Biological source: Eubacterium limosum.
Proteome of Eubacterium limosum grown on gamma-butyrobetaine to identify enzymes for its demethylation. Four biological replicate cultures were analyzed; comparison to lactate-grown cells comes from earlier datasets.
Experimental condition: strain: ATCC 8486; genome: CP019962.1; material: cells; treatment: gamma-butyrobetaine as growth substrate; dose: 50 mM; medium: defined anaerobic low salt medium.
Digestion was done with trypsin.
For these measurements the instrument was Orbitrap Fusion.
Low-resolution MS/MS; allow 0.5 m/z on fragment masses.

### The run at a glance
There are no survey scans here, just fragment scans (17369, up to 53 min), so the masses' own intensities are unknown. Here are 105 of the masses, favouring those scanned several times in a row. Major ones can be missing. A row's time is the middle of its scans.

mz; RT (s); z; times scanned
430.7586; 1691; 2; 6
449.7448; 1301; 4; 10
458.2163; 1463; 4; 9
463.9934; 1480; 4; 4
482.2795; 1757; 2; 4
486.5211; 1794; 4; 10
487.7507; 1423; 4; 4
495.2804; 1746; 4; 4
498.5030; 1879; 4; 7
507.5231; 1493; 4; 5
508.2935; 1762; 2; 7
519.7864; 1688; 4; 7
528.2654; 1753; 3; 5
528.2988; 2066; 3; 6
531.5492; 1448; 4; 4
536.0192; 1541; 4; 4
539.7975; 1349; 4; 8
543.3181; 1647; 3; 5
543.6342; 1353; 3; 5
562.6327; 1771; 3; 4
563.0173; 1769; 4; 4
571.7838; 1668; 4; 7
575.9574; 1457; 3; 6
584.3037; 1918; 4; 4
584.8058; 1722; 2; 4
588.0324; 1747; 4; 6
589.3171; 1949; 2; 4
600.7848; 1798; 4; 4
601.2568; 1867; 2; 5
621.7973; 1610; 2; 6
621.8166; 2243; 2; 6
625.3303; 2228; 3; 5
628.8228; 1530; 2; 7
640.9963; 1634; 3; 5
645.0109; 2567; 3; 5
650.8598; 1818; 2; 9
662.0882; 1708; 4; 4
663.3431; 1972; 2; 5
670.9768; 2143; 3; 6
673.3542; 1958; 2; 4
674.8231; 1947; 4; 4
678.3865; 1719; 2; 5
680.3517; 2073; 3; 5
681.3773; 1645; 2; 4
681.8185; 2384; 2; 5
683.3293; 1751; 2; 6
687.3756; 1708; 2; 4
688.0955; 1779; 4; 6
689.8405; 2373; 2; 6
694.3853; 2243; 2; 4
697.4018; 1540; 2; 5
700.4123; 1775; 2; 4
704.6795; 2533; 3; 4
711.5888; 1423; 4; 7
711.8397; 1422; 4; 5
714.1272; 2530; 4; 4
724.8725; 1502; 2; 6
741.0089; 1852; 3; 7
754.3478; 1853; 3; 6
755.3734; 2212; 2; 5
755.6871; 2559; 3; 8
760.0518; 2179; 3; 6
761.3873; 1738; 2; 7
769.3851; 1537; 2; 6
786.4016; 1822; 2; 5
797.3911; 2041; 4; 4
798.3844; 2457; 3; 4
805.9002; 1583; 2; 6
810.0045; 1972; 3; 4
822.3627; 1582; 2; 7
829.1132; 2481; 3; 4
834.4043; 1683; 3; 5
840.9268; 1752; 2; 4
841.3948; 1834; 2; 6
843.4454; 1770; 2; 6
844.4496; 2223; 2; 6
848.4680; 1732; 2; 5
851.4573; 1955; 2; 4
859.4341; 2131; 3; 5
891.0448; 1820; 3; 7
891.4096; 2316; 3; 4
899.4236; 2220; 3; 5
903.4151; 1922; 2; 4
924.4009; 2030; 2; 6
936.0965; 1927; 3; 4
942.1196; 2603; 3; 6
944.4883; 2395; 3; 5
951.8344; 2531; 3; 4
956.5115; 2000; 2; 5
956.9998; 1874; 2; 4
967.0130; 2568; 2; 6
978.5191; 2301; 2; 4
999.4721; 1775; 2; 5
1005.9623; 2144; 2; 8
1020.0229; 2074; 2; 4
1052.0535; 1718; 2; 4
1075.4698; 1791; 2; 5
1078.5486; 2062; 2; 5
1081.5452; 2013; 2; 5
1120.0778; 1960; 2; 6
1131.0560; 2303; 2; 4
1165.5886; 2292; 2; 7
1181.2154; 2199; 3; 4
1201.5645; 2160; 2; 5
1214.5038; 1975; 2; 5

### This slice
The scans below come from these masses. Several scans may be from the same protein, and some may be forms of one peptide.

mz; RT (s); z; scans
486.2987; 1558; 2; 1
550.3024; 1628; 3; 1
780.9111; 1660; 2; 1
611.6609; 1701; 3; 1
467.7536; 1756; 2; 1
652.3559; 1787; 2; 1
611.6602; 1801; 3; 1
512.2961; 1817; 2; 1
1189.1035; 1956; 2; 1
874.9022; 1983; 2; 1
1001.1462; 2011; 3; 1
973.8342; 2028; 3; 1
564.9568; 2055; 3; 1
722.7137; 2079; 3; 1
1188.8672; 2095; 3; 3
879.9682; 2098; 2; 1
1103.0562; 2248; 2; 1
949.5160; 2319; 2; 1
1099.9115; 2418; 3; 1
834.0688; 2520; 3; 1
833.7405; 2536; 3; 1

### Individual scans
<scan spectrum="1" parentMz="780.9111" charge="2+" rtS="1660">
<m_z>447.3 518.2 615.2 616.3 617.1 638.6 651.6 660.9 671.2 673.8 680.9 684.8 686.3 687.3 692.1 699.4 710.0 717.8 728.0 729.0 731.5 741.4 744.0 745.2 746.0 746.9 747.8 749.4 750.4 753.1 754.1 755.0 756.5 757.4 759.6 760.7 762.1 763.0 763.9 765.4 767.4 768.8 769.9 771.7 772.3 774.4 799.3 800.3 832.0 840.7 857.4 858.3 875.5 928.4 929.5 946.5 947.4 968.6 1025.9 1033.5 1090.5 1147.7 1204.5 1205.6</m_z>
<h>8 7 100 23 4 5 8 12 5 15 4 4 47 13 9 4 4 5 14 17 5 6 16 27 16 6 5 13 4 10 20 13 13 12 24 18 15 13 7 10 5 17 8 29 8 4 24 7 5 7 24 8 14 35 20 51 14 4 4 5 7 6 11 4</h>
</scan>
ID: LTAAGGGSFLAPASQGR - almost certain
What each peak is: {"447.3": "y4", "518.2": "y5", "615.2": "y6 or b8", "673.8": "y15 2+", "686.3": "y7", "687.3": "y7 isotope", "771.7": "parent-H2O 2+", "799.3": "y8", "800.3": "y8 isotope", "857.4": "b10-H2O", "858.3": "b10-H2O isotope", "875.5": "b10", "928.4": "b11-H2O", "946.5": "y9", "947.4": "y9 isotope", "1033.5": "y10", "1090.5": "y11", "1204.5": "y13", "1205.6": "y13 isotope"}

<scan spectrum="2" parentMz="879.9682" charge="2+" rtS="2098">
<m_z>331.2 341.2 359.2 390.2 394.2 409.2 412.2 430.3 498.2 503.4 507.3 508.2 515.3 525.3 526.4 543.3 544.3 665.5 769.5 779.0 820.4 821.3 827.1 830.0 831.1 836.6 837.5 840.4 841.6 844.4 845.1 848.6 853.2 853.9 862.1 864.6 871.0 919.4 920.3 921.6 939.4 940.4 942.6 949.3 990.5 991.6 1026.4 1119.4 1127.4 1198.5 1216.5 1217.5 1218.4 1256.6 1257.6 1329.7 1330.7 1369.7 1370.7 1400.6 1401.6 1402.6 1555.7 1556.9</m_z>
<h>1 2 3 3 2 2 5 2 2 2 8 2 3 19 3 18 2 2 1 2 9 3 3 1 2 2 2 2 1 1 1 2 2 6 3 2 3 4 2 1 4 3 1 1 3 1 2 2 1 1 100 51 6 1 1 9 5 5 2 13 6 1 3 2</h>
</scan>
ID: TTGVALPEAVSTEIWGK - almost certain
What each peak is: {"359.2": "b4", "390.2": "y3", "412.2": "b5-H2O", "430.3": "b5", "515.3": "a6", "525.3": "b6-H2O", "526.4": "b6-H2O isotope", "543.3": "b6", "544.3": "b6 isotope", "779.0": "y15 2+", "820.4": "y7", "821.3": "y7 isotope", "840.4": "b9", "841.6": "b9 isotope", "871.0": "parent-H2O 2+", "919.4": "y8", "920.3": "y8 isotope", "939.4": "b10", "940.4": "b10 isotope", "990.5": "y9", "991.6": "y9 isotope", "1216.5": "y11", "1217.5": "y11 isotope", "1256.6": "b13", "1257.6": "b13 isotope", "1329.7": "y12", "1330.7": "y12 isotope", "1369.7": "b14", "1370.7": "b14 isotope", "1400.6": "y13", "1401.6": "y13 isotope", "1555.7": "b15"}

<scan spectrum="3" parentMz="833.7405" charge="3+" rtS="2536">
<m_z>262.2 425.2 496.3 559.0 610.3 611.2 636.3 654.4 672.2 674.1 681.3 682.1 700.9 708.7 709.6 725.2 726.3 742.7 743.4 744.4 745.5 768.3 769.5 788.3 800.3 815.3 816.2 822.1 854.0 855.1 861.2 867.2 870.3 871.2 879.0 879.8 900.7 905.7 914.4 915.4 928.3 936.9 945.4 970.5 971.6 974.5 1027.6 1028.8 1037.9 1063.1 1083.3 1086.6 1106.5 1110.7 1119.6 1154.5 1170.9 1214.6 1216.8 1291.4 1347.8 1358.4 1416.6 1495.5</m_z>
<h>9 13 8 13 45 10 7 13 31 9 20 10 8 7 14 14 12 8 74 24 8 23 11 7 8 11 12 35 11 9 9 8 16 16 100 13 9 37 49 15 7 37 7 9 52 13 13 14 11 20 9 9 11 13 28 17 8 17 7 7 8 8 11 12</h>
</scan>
ID: SAESALLAGAETLMALDSSANAYSR - almost certain
What each peak is: {"262.2": "y2", "425.2": "y3", "496.3": "y4", "610.3": "y5", "611.2": "y5 isotope", "672.2": "b7", "681.3": "y6", "682.1": "y6 isotope", "708.7": "b15 2+", "743.4": "b8", "744.4": "b8 isotope", "768.3": "y7", "769.5": "y7 isotope", "800.3": "b9", "815.3": "y15 2+", "879.0": "y17 2+", "914.4": "y18 2+", "936.9": "b20-H2O 2+", "945.4": "b20 2+", "970.5": "y9", "1027.6": "y20 2+", "1037.9": "b22 2+", "1063.1": "y21 2+", "1083.3": "y10", "1106.5": "y22 2+", "1110.7": "b23-H2O 2+", "1119.6": "b23 2+", "1154.5": "y11", "1170.9": "y23 2+", "1214.6": "b13", "1416.6": "b15"}

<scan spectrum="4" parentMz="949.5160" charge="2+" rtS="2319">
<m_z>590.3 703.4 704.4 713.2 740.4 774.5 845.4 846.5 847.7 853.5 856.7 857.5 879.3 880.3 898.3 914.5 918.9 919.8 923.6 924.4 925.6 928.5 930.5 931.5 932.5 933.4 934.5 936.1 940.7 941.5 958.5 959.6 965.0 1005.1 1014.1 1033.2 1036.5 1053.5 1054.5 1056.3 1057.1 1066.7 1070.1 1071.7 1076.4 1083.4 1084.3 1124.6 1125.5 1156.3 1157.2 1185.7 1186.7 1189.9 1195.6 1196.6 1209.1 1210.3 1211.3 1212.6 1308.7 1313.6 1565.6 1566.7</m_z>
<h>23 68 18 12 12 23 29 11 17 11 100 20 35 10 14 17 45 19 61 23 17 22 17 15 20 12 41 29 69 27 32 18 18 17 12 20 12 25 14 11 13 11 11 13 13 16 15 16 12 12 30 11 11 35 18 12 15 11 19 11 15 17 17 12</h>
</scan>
ID: ADPTAEQNILAALTGVSVK - almost certain
What each peak is: {"590.3": "y6", "703.4": "y7", "704.4": "y7 isotope", "713.2": "b7", "774.5": "y8", "845.4": "y9", "846.5": "y9 isotope", "856.7": "y17 2+", "940.7": "parent-H2O 2+", "958.5": "y10", "959.6": "y10 isotope", "1036.5": "b10-NH3", "1053.5": "b10", "1054.5": "b10 isotope", "1071.7": "y11", "1124.6": "b11", "1125.5": "b11 isotope", "1185.7": "y12", "1195.6": "b12", "1196.6": "b12 isotope", "1308.7": "b13", "1313.6": "y13"}

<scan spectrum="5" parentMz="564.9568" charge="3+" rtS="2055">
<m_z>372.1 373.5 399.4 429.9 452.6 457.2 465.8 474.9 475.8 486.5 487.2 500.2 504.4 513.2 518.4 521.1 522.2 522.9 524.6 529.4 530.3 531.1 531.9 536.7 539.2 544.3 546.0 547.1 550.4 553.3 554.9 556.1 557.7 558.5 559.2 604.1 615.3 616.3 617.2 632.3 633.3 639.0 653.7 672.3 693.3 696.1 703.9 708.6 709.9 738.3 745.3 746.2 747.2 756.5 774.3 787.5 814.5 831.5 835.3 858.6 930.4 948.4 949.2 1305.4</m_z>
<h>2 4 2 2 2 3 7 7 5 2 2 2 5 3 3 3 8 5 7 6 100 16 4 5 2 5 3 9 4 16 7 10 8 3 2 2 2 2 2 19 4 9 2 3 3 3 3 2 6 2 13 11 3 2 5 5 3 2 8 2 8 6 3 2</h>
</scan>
ID: SDTLSTTELIDELQK - almost certain
What each peak is: {"429.9": "y7 2+", "522.2": "b10-H2O 2+", "632.3": "y5", "633.3": "y5 isotope", "639.0": "y11 2+", "709.9": "b13 2+", "745.3": "y6", "835.3": "b8", "858.6": "y7", "930.4": "b9-H2O", "948.4": "b9", "949.2": "b9 isotope", "1305.4": "b12"}

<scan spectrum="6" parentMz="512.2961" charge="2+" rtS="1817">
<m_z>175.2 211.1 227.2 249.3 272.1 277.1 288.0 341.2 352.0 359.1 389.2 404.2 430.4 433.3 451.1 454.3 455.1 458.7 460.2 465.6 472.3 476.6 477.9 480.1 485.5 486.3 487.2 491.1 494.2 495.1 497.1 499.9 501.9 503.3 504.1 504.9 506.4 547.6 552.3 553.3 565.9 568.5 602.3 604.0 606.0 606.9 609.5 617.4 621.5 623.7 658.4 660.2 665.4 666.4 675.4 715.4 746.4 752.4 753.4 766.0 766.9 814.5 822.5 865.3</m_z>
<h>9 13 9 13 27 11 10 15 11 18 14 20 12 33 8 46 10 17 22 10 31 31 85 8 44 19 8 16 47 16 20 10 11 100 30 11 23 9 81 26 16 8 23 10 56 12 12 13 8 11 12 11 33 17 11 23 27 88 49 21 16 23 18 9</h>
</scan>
ID: TGLSIYTLR - almost certain
What each peak is: {"175.2": "y1", "272.1": "b3", "341.2": "b4-H2O", "359.1": "b4", "389.2": "y3", "433.3": "y7 2+", "454.3": "b5-H2O", "455.1": "b5-H2O isotope", "472.3": "b5", "503.3": "parent-H2O 2+", "552.3": "y4", "553.3": "y4 isotope", "617.4": "b6-H2O", "665.4": "y5", "666.4": "y5 isotope", "752.4": "y6", "753.4": "y6 isotope", "865.3": "y7"}

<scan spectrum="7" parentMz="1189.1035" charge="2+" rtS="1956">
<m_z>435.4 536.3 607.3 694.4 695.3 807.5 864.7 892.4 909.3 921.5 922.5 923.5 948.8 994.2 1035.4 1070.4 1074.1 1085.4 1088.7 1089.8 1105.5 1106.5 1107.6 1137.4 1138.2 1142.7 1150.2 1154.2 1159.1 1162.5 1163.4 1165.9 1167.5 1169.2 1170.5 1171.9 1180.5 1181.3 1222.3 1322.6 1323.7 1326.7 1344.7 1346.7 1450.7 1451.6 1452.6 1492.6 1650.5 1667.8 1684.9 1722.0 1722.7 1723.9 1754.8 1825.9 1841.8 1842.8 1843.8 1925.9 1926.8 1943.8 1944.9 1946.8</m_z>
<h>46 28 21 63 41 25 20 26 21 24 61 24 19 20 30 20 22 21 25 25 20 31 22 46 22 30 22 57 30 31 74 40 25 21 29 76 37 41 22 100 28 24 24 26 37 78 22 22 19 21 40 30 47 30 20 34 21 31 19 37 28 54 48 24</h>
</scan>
ID: VTAAANQGTIESEALNLSATPYR - highly likely
What each peak is: {"435.4": "y3", "536.3": "y4", "607.3": "y5", "694.4": "y6", "807.5": "y7", "909.3": "b10-H2O", "921.5": "y8", "1105.5": "y10", "1180.5": "parent-H2O 2+", "1326.7": "b14-NH3", "1450.7": "y13", "1722.0": "y16", "1841.8": "b19"}

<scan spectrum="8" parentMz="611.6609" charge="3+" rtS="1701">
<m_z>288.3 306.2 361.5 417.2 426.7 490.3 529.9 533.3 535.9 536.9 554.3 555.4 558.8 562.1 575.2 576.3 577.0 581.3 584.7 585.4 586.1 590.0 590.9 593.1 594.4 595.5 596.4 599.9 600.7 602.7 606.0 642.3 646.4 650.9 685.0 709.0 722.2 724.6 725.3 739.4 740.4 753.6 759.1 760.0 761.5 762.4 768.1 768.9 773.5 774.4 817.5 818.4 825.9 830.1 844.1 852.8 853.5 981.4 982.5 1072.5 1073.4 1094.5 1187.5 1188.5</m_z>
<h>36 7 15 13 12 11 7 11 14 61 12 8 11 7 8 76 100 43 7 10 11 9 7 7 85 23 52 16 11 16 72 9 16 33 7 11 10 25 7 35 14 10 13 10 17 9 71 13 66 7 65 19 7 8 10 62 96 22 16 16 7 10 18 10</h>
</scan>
ID: unidentified

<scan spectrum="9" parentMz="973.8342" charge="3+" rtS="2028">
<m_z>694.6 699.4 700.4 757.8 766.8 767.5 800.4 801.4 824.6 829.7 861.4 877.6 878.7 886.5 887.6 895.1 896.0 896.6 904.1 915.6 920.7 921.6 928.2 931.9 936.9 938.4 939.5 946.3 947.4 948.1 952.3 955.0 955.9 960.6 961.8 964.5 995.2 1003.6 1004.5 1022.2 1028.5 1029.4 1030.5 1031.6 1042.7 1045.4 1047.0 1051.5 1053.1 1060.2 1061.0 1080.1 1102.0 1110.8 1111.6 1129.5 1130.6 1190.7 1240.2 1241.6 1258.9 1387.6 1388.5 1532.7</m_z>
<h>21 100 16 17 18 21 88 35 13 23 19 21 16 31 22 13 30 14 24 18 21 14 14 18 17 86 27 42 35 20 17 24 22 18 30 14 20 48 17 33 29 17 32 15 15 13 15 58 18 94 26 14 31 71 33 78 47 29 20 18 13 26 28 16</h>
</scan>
ID: IDVLVNNAGEQHVAESITDITPAQLDR with an M+1 precursor - more likely than not or IDVLVN[+0.9840]NAGEQHVAESITDITPAQLDR - less likely or IDVLVNN[+0.9840]AGEQHVAESITDITPAQLDR - less likely
Either deamidation, or the instrument picked a heavier isotope.
What each peak is for the leading candidate: {"699.4": "y6", "700.4": "y6 isotope", "800.4": "y7", "801.4": "y7 isotope", "886.5": "b17-H2O 2+", "896.0": "b17 2+", "946.3": "b18 2+", "1003.6": "b19 2+", "1028.5": "y9", "1029.4": "y9 isotope", "1060.2": "b20 2+", "1110.8": "b21 2+", "1129.5": "y10", "1130.6": "y10 isotope", "1258.9": "b24 2+"}

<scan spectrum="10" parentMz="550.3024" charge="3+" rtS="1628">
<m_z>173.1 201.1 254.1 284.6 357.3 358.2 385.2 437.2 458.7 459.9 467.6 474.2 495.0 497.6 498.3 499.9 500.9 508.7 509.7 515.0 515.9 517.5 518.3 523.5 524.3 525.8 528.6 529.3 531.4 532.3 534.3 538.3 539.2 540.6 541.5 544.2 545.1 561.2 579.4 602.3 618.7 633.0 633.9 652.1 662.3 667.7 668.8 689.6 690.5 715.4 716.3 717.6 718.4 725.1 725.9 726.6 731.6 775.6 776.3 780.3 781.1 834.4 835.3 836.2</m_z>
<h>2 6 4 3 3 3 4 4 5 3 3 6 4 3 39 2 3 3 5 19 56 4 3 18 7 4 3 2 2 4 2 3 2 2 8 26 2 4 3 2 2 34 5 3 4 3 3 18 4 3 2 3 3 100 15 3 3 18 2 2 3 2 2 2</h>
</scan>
ID: VTAIYLDGSSEPLKR - highly likely
What each peak is: {"173.1": "a2", "201.1": "b2", "385.2": "b4", "544.2": "parent-H2O 3+", "633.0": "y11 2+", "689.6": "y12 2+", "725.1": "y13 2+", "775.6": "y14 2+"}

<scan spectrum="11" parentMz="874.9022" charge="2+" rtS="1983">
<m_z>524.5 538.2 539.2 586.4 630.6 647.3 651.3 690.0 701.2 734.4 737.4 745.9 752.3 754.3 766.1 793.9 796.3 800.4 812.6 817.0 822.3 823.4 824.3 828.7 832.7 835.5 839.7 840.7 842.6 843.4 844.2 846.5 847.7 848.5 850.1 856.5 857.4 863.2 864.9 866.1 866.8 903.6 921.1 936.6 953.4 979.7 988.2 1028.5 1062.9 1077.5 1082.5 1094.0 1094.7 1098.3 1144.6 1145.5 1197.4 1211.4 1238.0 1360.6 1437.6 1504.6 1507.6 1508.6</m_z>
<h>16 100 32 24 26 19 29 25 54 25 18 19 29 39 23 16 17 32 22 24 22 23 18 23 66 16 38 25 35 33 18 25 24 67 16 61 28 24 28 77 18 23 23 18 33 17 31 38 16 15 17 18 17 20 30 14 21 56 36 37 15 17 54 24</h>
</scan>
ID: IQFYDEAC[+57.0215]AIYEAR - almost certain
What each peak is: {"538.2": "y4", "539.2": "y4 isotope", "651.3": "y5", "754.3": "y12 2+", "796.3": "b6", "866.1": "parent-H2O 2+", "953.4": "y8", "1082.5": "y9", "1098.3": "b9", "1197.4": "y10", "1211.4": "b10", "1360.6": "y11", "1507.6": "y12", "1508.6": "y12 isotope"}

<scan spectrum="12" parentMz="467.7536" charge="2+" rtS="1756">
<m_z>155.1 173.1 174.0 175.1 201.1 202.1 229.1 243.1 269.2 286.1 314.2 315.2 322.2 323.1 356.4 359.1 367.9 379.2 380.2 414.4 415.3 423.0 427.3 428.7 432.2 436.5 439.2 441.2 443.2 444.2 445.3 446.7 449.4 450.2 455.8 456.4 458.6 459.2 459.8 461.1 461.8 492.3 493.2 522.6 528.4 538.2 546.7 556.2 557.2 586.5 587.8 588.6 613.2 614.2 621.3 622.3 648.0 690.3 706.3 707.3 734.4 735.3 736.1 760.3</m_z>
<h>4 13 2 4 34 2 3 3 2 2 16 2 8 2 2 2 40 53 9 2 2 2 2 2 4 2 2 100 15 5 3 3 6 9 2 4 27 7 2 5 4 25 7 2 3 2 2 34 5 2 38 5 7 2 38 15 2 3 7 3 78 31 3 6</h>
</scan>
ID: AEIELGFR - almost certain
What each peak is: {"173.1": "a2", "175.1": "y1", "201.1": "b2", "286.1": "a3", "314.2": "b3", "322.2": "y2", "367.9": "y6 2+", "379.2": "y3", "380.2": "y3 isotope", "432.2": "y7 2+", "443.2": "b4", "444.2": "b4 isotope", "458.6": "parent-H2O 2+", "492.3": "y4", "493.2": "y4 isotope", "538.2": "b5-H2O", "556.2": "b5", "557.2": "b5 isotope", "613.2": "b6", "614.2": "b6 isotope", "621.3": "y5", "622.3": "y5 isotope", "734.4": "y6", "735.3": "y6 isotope", "760.3": "b7"}

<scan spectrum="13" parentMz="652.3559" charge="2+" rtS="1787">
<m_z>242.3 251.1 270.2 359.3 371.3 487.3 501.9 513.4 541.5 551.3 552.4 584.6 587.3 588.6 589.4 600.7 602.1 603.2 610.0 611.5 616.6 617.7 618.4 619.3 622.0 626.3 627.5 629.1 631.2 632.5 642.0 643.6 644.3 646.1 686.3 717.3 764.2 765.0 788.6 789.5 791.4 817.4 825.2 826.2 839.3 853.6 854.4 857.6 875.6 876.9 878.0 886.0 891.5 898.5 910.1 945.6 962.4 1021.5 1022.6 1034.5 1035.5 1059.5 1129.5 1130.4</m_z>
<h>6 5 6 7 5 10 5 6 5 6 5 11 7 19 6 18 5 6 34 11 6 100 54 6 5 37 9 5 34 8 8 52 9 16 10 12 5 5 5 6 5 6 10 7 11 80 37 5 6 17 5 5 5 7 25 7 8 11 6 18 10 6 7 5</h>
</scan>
ID: VLESSAVMQLAR - almost certain
What each peak is: {"487.3": "y4", "587.3": "b6", "643.6": "parent-H2O 2+", "644.3": "parent-NH3 2+", "686.3": "b7", "717.3": "y6", "817.4": "b8", "857.6": "y8-H2O", "875.6": "y8", "962.4": "y9", "1129.5": "b11", "1130.4": "b11 isotope"}

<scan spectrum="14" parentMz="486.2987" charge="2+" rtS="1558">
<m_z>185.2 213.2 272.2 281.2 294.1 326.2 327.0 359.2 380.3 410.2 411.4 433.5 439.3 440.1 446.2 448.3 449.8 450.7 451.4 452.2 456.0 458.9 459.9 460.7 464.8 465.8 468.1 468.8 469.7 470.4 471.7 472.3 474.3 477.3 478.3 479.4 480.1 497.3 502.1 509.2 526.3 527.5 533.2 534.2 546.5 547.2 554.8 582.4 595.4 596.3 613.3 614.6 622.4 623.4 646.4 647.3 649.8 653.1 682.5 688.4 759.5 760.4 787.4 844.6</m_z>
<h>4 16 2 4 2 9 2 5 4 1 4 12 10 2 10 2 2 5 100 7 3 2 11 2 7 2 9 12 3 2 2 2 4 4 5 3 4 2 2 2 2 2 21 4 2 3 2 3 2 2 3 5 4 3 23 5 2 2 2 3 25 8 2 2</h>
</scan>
ID: VLIISSSPR - almost certain
What each peak is: {"185.2": "a2", "213.2": "b2", "272.2": "y2", "326.2": "b3", "359.2": "y3", "380.3": "y7 2+", "439.3": "b4", "440.1": "b4 isotope", "446.2": "y4", "526.3": "b5", "533.2": "y5", "534.2": "y5 isotope", "595.4": "b6-H2O", "613.3": "b6", "646.4": "y6", "647.3": "y6 isotope", "759.5": "y7", "760.4": "y7 isotope"}

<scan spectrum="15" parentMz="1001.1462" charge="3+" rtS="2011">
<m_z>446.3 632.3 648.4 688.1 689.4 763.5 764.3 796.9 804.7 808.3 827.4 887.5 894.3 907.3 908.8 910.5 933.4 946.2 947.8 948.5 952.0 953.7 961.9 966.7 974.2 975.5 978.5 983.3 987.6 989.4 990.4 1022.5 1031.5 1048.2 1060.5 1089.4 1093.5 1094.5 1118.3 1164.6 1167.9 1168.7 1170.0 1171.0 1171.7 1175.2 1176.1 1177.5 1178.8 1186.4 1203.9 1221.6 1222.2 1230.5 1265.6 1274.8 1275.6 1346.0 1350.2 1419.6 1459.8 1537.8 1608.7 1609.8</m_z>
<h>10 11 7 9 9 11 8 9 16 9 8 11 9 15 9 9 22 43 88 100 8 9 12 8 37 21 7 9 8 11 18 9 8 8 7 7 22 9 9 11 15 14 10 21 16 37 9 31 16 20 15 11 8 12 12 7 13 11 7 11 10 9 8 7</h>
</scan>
ID: VSPAVAYTADNSVYVAAGTAADGSMADGLEK - almost certain
What each peak is: {"446.3": "y4", "632.3": "y6", "763.5": "y7", "907.3": "y9", "910.5": "b19-H2O 2+", "946.2": "b20-H2O 2+", "990.4": "b21 2+", "1022.5": "y10", "1048.2": "b22 2+", "1089.4": "b11", "1093.5": "y11", "1094.5": "y11 isotope", "1164.6": "y12", "1265.6": "y13", "1274.8": "y26 2+", "1275.6": "b13", "1537.8": "b15", "1608.7": "b16", "1609.8": "b16 isotope"}

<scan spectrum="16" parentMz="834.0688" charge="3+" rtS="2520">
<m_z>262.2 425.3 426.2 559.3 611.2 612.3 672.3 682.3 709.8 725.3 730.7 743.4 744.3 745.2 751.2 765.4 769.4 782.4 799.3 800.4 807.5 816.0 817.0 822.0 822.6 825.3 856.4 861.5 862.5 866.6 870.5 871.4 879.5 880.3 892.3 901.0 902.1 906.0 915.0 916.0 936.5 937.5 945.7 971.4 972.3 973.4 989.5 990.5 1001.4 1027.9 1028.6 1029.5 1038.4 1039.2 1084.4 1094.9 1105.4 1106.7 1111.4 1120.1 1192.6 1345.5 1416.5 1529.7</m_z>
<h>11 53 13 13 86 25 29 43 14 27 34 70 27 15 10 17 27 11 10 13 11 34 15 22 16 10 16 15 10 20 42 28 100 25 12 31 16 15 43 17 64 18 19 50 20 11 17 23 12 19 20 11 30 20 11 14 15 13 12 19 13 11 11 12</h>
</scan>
Relative to scan 3, this peptide measures about 0.98 Da heavier. The peaks in common include scan 3's b9, b20 2+, b22 2+, b23 2+, y2, y3, y17 2+ and y20 2+.
ID: SAESALLAGAETLMALDSSAN[+0.9840]AYSR - highly likely
What each peak is: {"262.2": "y2", "425.3": "y3", "426.2": "y3 isotope", "559.3": "b6", "611.2": "y5", "612.3": "y5 isotope", "672.3": "b7", "682.3": "y6", "725.3": "b8-H2O", "743.4": "b8", "744.3": "b8 isotope", "751.2": "y14 2+ or y7-H2O", "765.4": "b16 2+", "769.4": "y7", "782.4": "b9-H2O", "800.4": "b9", "856.4": "y8", "866.6": "b18 2+", "870.5": "y17-H2O 2+", "879.5": "y17 2+", "901.0": "b19-H2O 2+", "906.0": "y18-H2O 2+", "915.0": "y18 2+", "936.5": "b20-H2O 2+", "945.7": "b20 2+", "971.4": "y9", "972.3": "y9 isotope", "1027.9": "y20 2+", "1038.4": "b22 2+", "1084.4": "y10", "1120.1": "b23 2+", "1345.5": "b14", "1529.7": "b16"}

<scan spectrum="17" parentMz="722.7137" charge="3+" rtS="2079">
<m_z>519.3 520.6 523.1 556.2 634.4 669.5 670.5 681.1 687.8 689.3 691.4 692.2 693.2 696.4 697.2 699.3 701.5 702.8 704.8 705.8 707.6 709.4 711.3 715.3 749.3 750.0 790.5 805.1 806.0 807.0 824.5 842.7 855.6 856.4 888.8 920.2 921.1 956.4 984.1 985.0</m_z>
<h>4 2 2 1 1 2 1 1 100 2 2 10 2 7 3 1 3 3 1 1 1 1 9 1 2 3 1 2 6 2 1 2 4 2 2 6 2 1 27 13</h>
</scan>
ID: AQGAEVIIC[+57.0215]LAHLGVDPSTSK - almost certain
What each peak is: {"519.3": "y5", "669.5": "b7", "806.0": "y15 2+", "855.6": "y16 2+", "920.2": "y17 2+", "984.1": "y19 2+"}

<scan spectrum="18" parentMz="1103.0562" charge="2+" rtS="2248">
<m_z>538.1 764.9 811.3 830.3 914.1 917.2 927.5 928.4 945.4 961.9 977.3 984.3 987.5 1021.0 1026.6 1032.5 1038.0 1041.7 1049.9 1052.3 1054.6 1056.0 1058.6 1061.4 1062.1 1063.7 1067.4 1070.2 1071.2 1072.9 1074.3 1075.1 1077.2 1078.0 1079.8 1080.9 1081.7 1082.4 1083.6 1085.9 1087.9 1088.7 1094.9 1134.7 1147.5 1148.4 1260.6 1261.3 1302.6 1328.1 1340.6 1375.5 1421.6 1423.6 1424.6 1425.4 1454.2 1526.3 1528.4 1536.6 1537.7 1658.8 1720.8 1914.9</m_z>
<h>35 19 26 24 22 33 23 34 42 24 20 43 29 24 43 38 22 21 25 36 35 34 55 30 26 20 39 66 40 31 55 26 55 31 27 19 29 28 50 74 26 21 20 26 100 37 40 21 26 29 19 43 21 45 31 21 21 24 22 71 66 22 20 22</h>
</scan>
ID: EGANLAILYLDSDDDAAAIVR - highly likely
What each peak is: {"538.1": "b6-H2O", "830.3": "y8", "927.5": "b9-H2O", "928.4": "b9-NH3 or y9-NH3", "945.4": "y9 or b9", "1032.5": "y10", "1058.6": "b10", "1147.5": "y11", "1148.4": "y11 isotope", "1260.6": "y12 or b12", "1375.5": "b13", "1423.6": "y13", "1424.6": "y13 isotope", "1536.6": "y14", "1537.7": "y14 isotope", "1658.8": "b16-H2O", "1720.8": "y16", "1914.9": "b19-NH3"}

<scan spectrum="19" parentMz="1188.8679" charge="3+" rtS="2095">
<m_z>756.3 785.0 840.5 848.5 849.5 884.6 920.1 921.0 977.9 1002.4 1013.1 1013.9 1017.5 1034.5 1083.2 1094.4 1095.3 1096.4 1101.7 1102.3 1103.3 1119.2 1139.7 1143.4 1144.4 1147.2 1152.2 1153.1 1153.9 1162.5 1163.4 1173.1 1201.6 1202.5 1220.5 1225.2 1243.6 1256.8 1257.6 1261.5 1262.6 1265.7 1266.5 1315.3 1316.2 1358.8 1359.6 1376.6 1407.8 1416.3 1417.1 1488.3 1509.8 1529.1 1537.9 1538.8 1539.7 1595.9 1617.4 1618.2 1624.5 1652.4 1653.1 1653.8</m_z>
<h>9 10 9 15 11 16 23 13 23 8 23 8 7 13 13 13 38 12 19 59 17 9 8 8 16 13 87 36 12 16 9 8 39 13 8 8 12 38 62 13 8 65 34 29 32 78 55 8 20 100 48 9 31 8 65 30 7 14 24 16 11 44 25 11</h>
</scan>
ID: not identified

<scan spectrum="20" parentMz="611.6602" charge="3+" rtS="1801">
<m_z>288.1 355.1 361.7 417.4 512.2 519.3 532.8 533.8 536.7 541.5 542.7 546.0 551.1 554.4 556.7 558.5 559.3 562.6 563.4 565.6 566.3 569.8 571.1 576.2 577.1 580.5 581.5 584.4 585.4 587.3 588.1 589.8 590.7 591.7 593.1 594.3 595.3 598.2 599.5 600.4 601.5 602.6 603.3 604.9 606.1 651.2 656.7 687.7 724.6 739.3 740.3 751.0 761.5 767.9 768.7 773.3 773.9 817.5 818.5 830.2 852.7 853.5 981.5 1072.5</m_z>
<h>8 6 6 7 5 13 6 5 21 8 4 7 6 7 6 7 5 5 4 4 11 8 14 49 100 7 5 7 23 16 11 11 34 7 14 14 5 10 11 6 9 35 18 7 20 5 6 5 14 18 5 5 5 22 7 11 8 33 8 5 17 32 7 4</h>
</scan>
ID: no confident match

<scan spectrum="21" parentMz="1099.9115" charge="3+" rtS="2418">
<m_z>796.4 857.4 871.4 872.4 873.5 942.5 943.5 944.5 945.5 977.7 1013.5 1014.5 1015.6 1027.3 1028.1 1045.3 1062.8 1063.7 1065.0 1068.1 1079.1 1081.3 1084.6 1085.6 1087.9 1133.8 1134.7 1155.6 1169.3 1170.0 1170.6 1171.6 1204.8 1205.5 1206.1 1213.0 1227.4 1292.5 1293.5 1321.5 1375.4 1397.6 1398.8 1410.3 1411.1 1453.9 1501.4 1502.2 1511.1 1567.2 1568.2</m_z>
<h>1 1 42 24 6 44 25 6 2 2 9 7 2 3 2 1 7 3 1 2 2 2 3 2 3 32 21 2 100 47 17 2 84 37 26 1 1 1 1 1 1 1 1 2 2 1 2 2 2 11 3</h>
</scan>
ID: unknown

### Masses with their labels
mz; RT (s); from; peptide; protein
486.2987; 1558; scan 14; VLIISSSPR; Flavodoxin family protein (A0ABT5UM75)
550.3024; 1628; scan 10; VTAIYLDGSSEPLKR; Bifunctional metallophosphatase/5'-nucleotidase (A0AAC9QV12)
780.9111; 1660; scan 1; LTAAGGGSFLAPASQGR; Bifunctional metallophosphatase/5'-nucleotidase (A0AAC9QV12)
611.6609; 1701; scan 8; unknown; -
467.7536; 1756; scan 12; AEIELGFR; Major capsid protein (A0AAC9QUS4)
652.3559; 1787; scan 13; VLESSAVMQLAR; Major capsid protein (A0AAC9QUS4)
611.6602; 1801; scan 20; unknown; -
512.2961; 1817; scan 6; TGLSIYTLR; MerR family transcriptional regulator (A0AAC9QRN8)
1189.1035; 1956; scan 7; VTAAANQGTIESEALNLSATPYR; Uncharacterized protein (A0AAC9W447)
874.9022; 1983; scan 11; IQFYDEAC[+57.0215]AIYEAR; MerR family transcriptional regulator (A0AAC9QRN8)
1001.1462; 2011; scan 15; VSPAVAYTADNSVYVAAGTAADGSMADGLEK; Uncharacterized protein (A0AAC9W447)
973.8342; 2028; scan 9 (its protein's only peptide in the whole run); IDVLVNNAGEQHVAESITDITPAQLDR with an M+1 precursor (uncertain); NAD(P)-dependent oxidoreductase (A0AAC9QX42) (rests on one peptide)
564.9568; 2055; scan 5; SDTLSTTELIDELQK; Uncharacterized protein (A0AAC9W447)
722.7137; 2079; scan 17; AQGAEVIIC[+57.0215]LAHLGVDPSTSK; Bifunctional metallophosphatase/5'-nucleotidase (A0AAC9QV12)
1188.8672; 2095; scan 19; unknown; -
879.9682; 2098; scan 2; TTGVALPEAVSTEIWGK; Major capsid protein (A0AAC9QUS4)
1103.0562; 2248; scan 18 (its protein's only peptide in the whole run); EGANLAILYLDSDDDAAAIVR; NAD(P)-dependent oxidoreductase (A0AAC9QX42) (rests on one peptide)
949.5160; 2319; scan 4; ADPTAEQNILAALTGVSVK; Uncharacterized protein (A0AAC9W447)
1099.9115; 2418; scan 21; unknown; -
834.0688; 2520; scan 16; SAESALLAGAETLMALDSSAN[+0.9840]AYSR; Uncharacterized protein (A0AAC9W447)
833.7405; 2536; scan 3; SAESALLAGAETLMALDSSANAYSR; Uncharacterized protein (A0AAC9W447)

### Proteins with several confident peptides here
- Scans 1, 10 and 17: 3 peptides of Bifunctional metallophosphatase/5'-nucleotidase (B2M23_11945, A0AAC9QV12). These scans cover residues 254-274, 532-546 and 594-610 of its 769 residues.
- Scans 2, 12 and 13: 3 peptides of Major capsid protein (B2M23_00015, A0AAC9QUS4). These scans cover residues 9-37 and 270-277 of its 292 residues.
- Scans 3, 4, 5, 7, 15 and 16: 5 peptides of Uncharacterized protein (B2M23_13860, A0AAC9W447). These scans cover residues 57-81, 94-108, 436-458, 466-484 and 868-898 of its 1073 residues.
- Scans 6 and 11: 2 peptides of MerR family transcriptional regulator (B2M23_02035, A0AAC9QRN8). These scans cover residues 13-21 and 112-125 of its 152 residues.
- Scans 9 and 18: 2 peptides of NAD(P)-dependent oxidoreductase (B2M23_18115, A0AAC9QX42). These scans cover residues 71-91 and 127-153 of its 294 residues.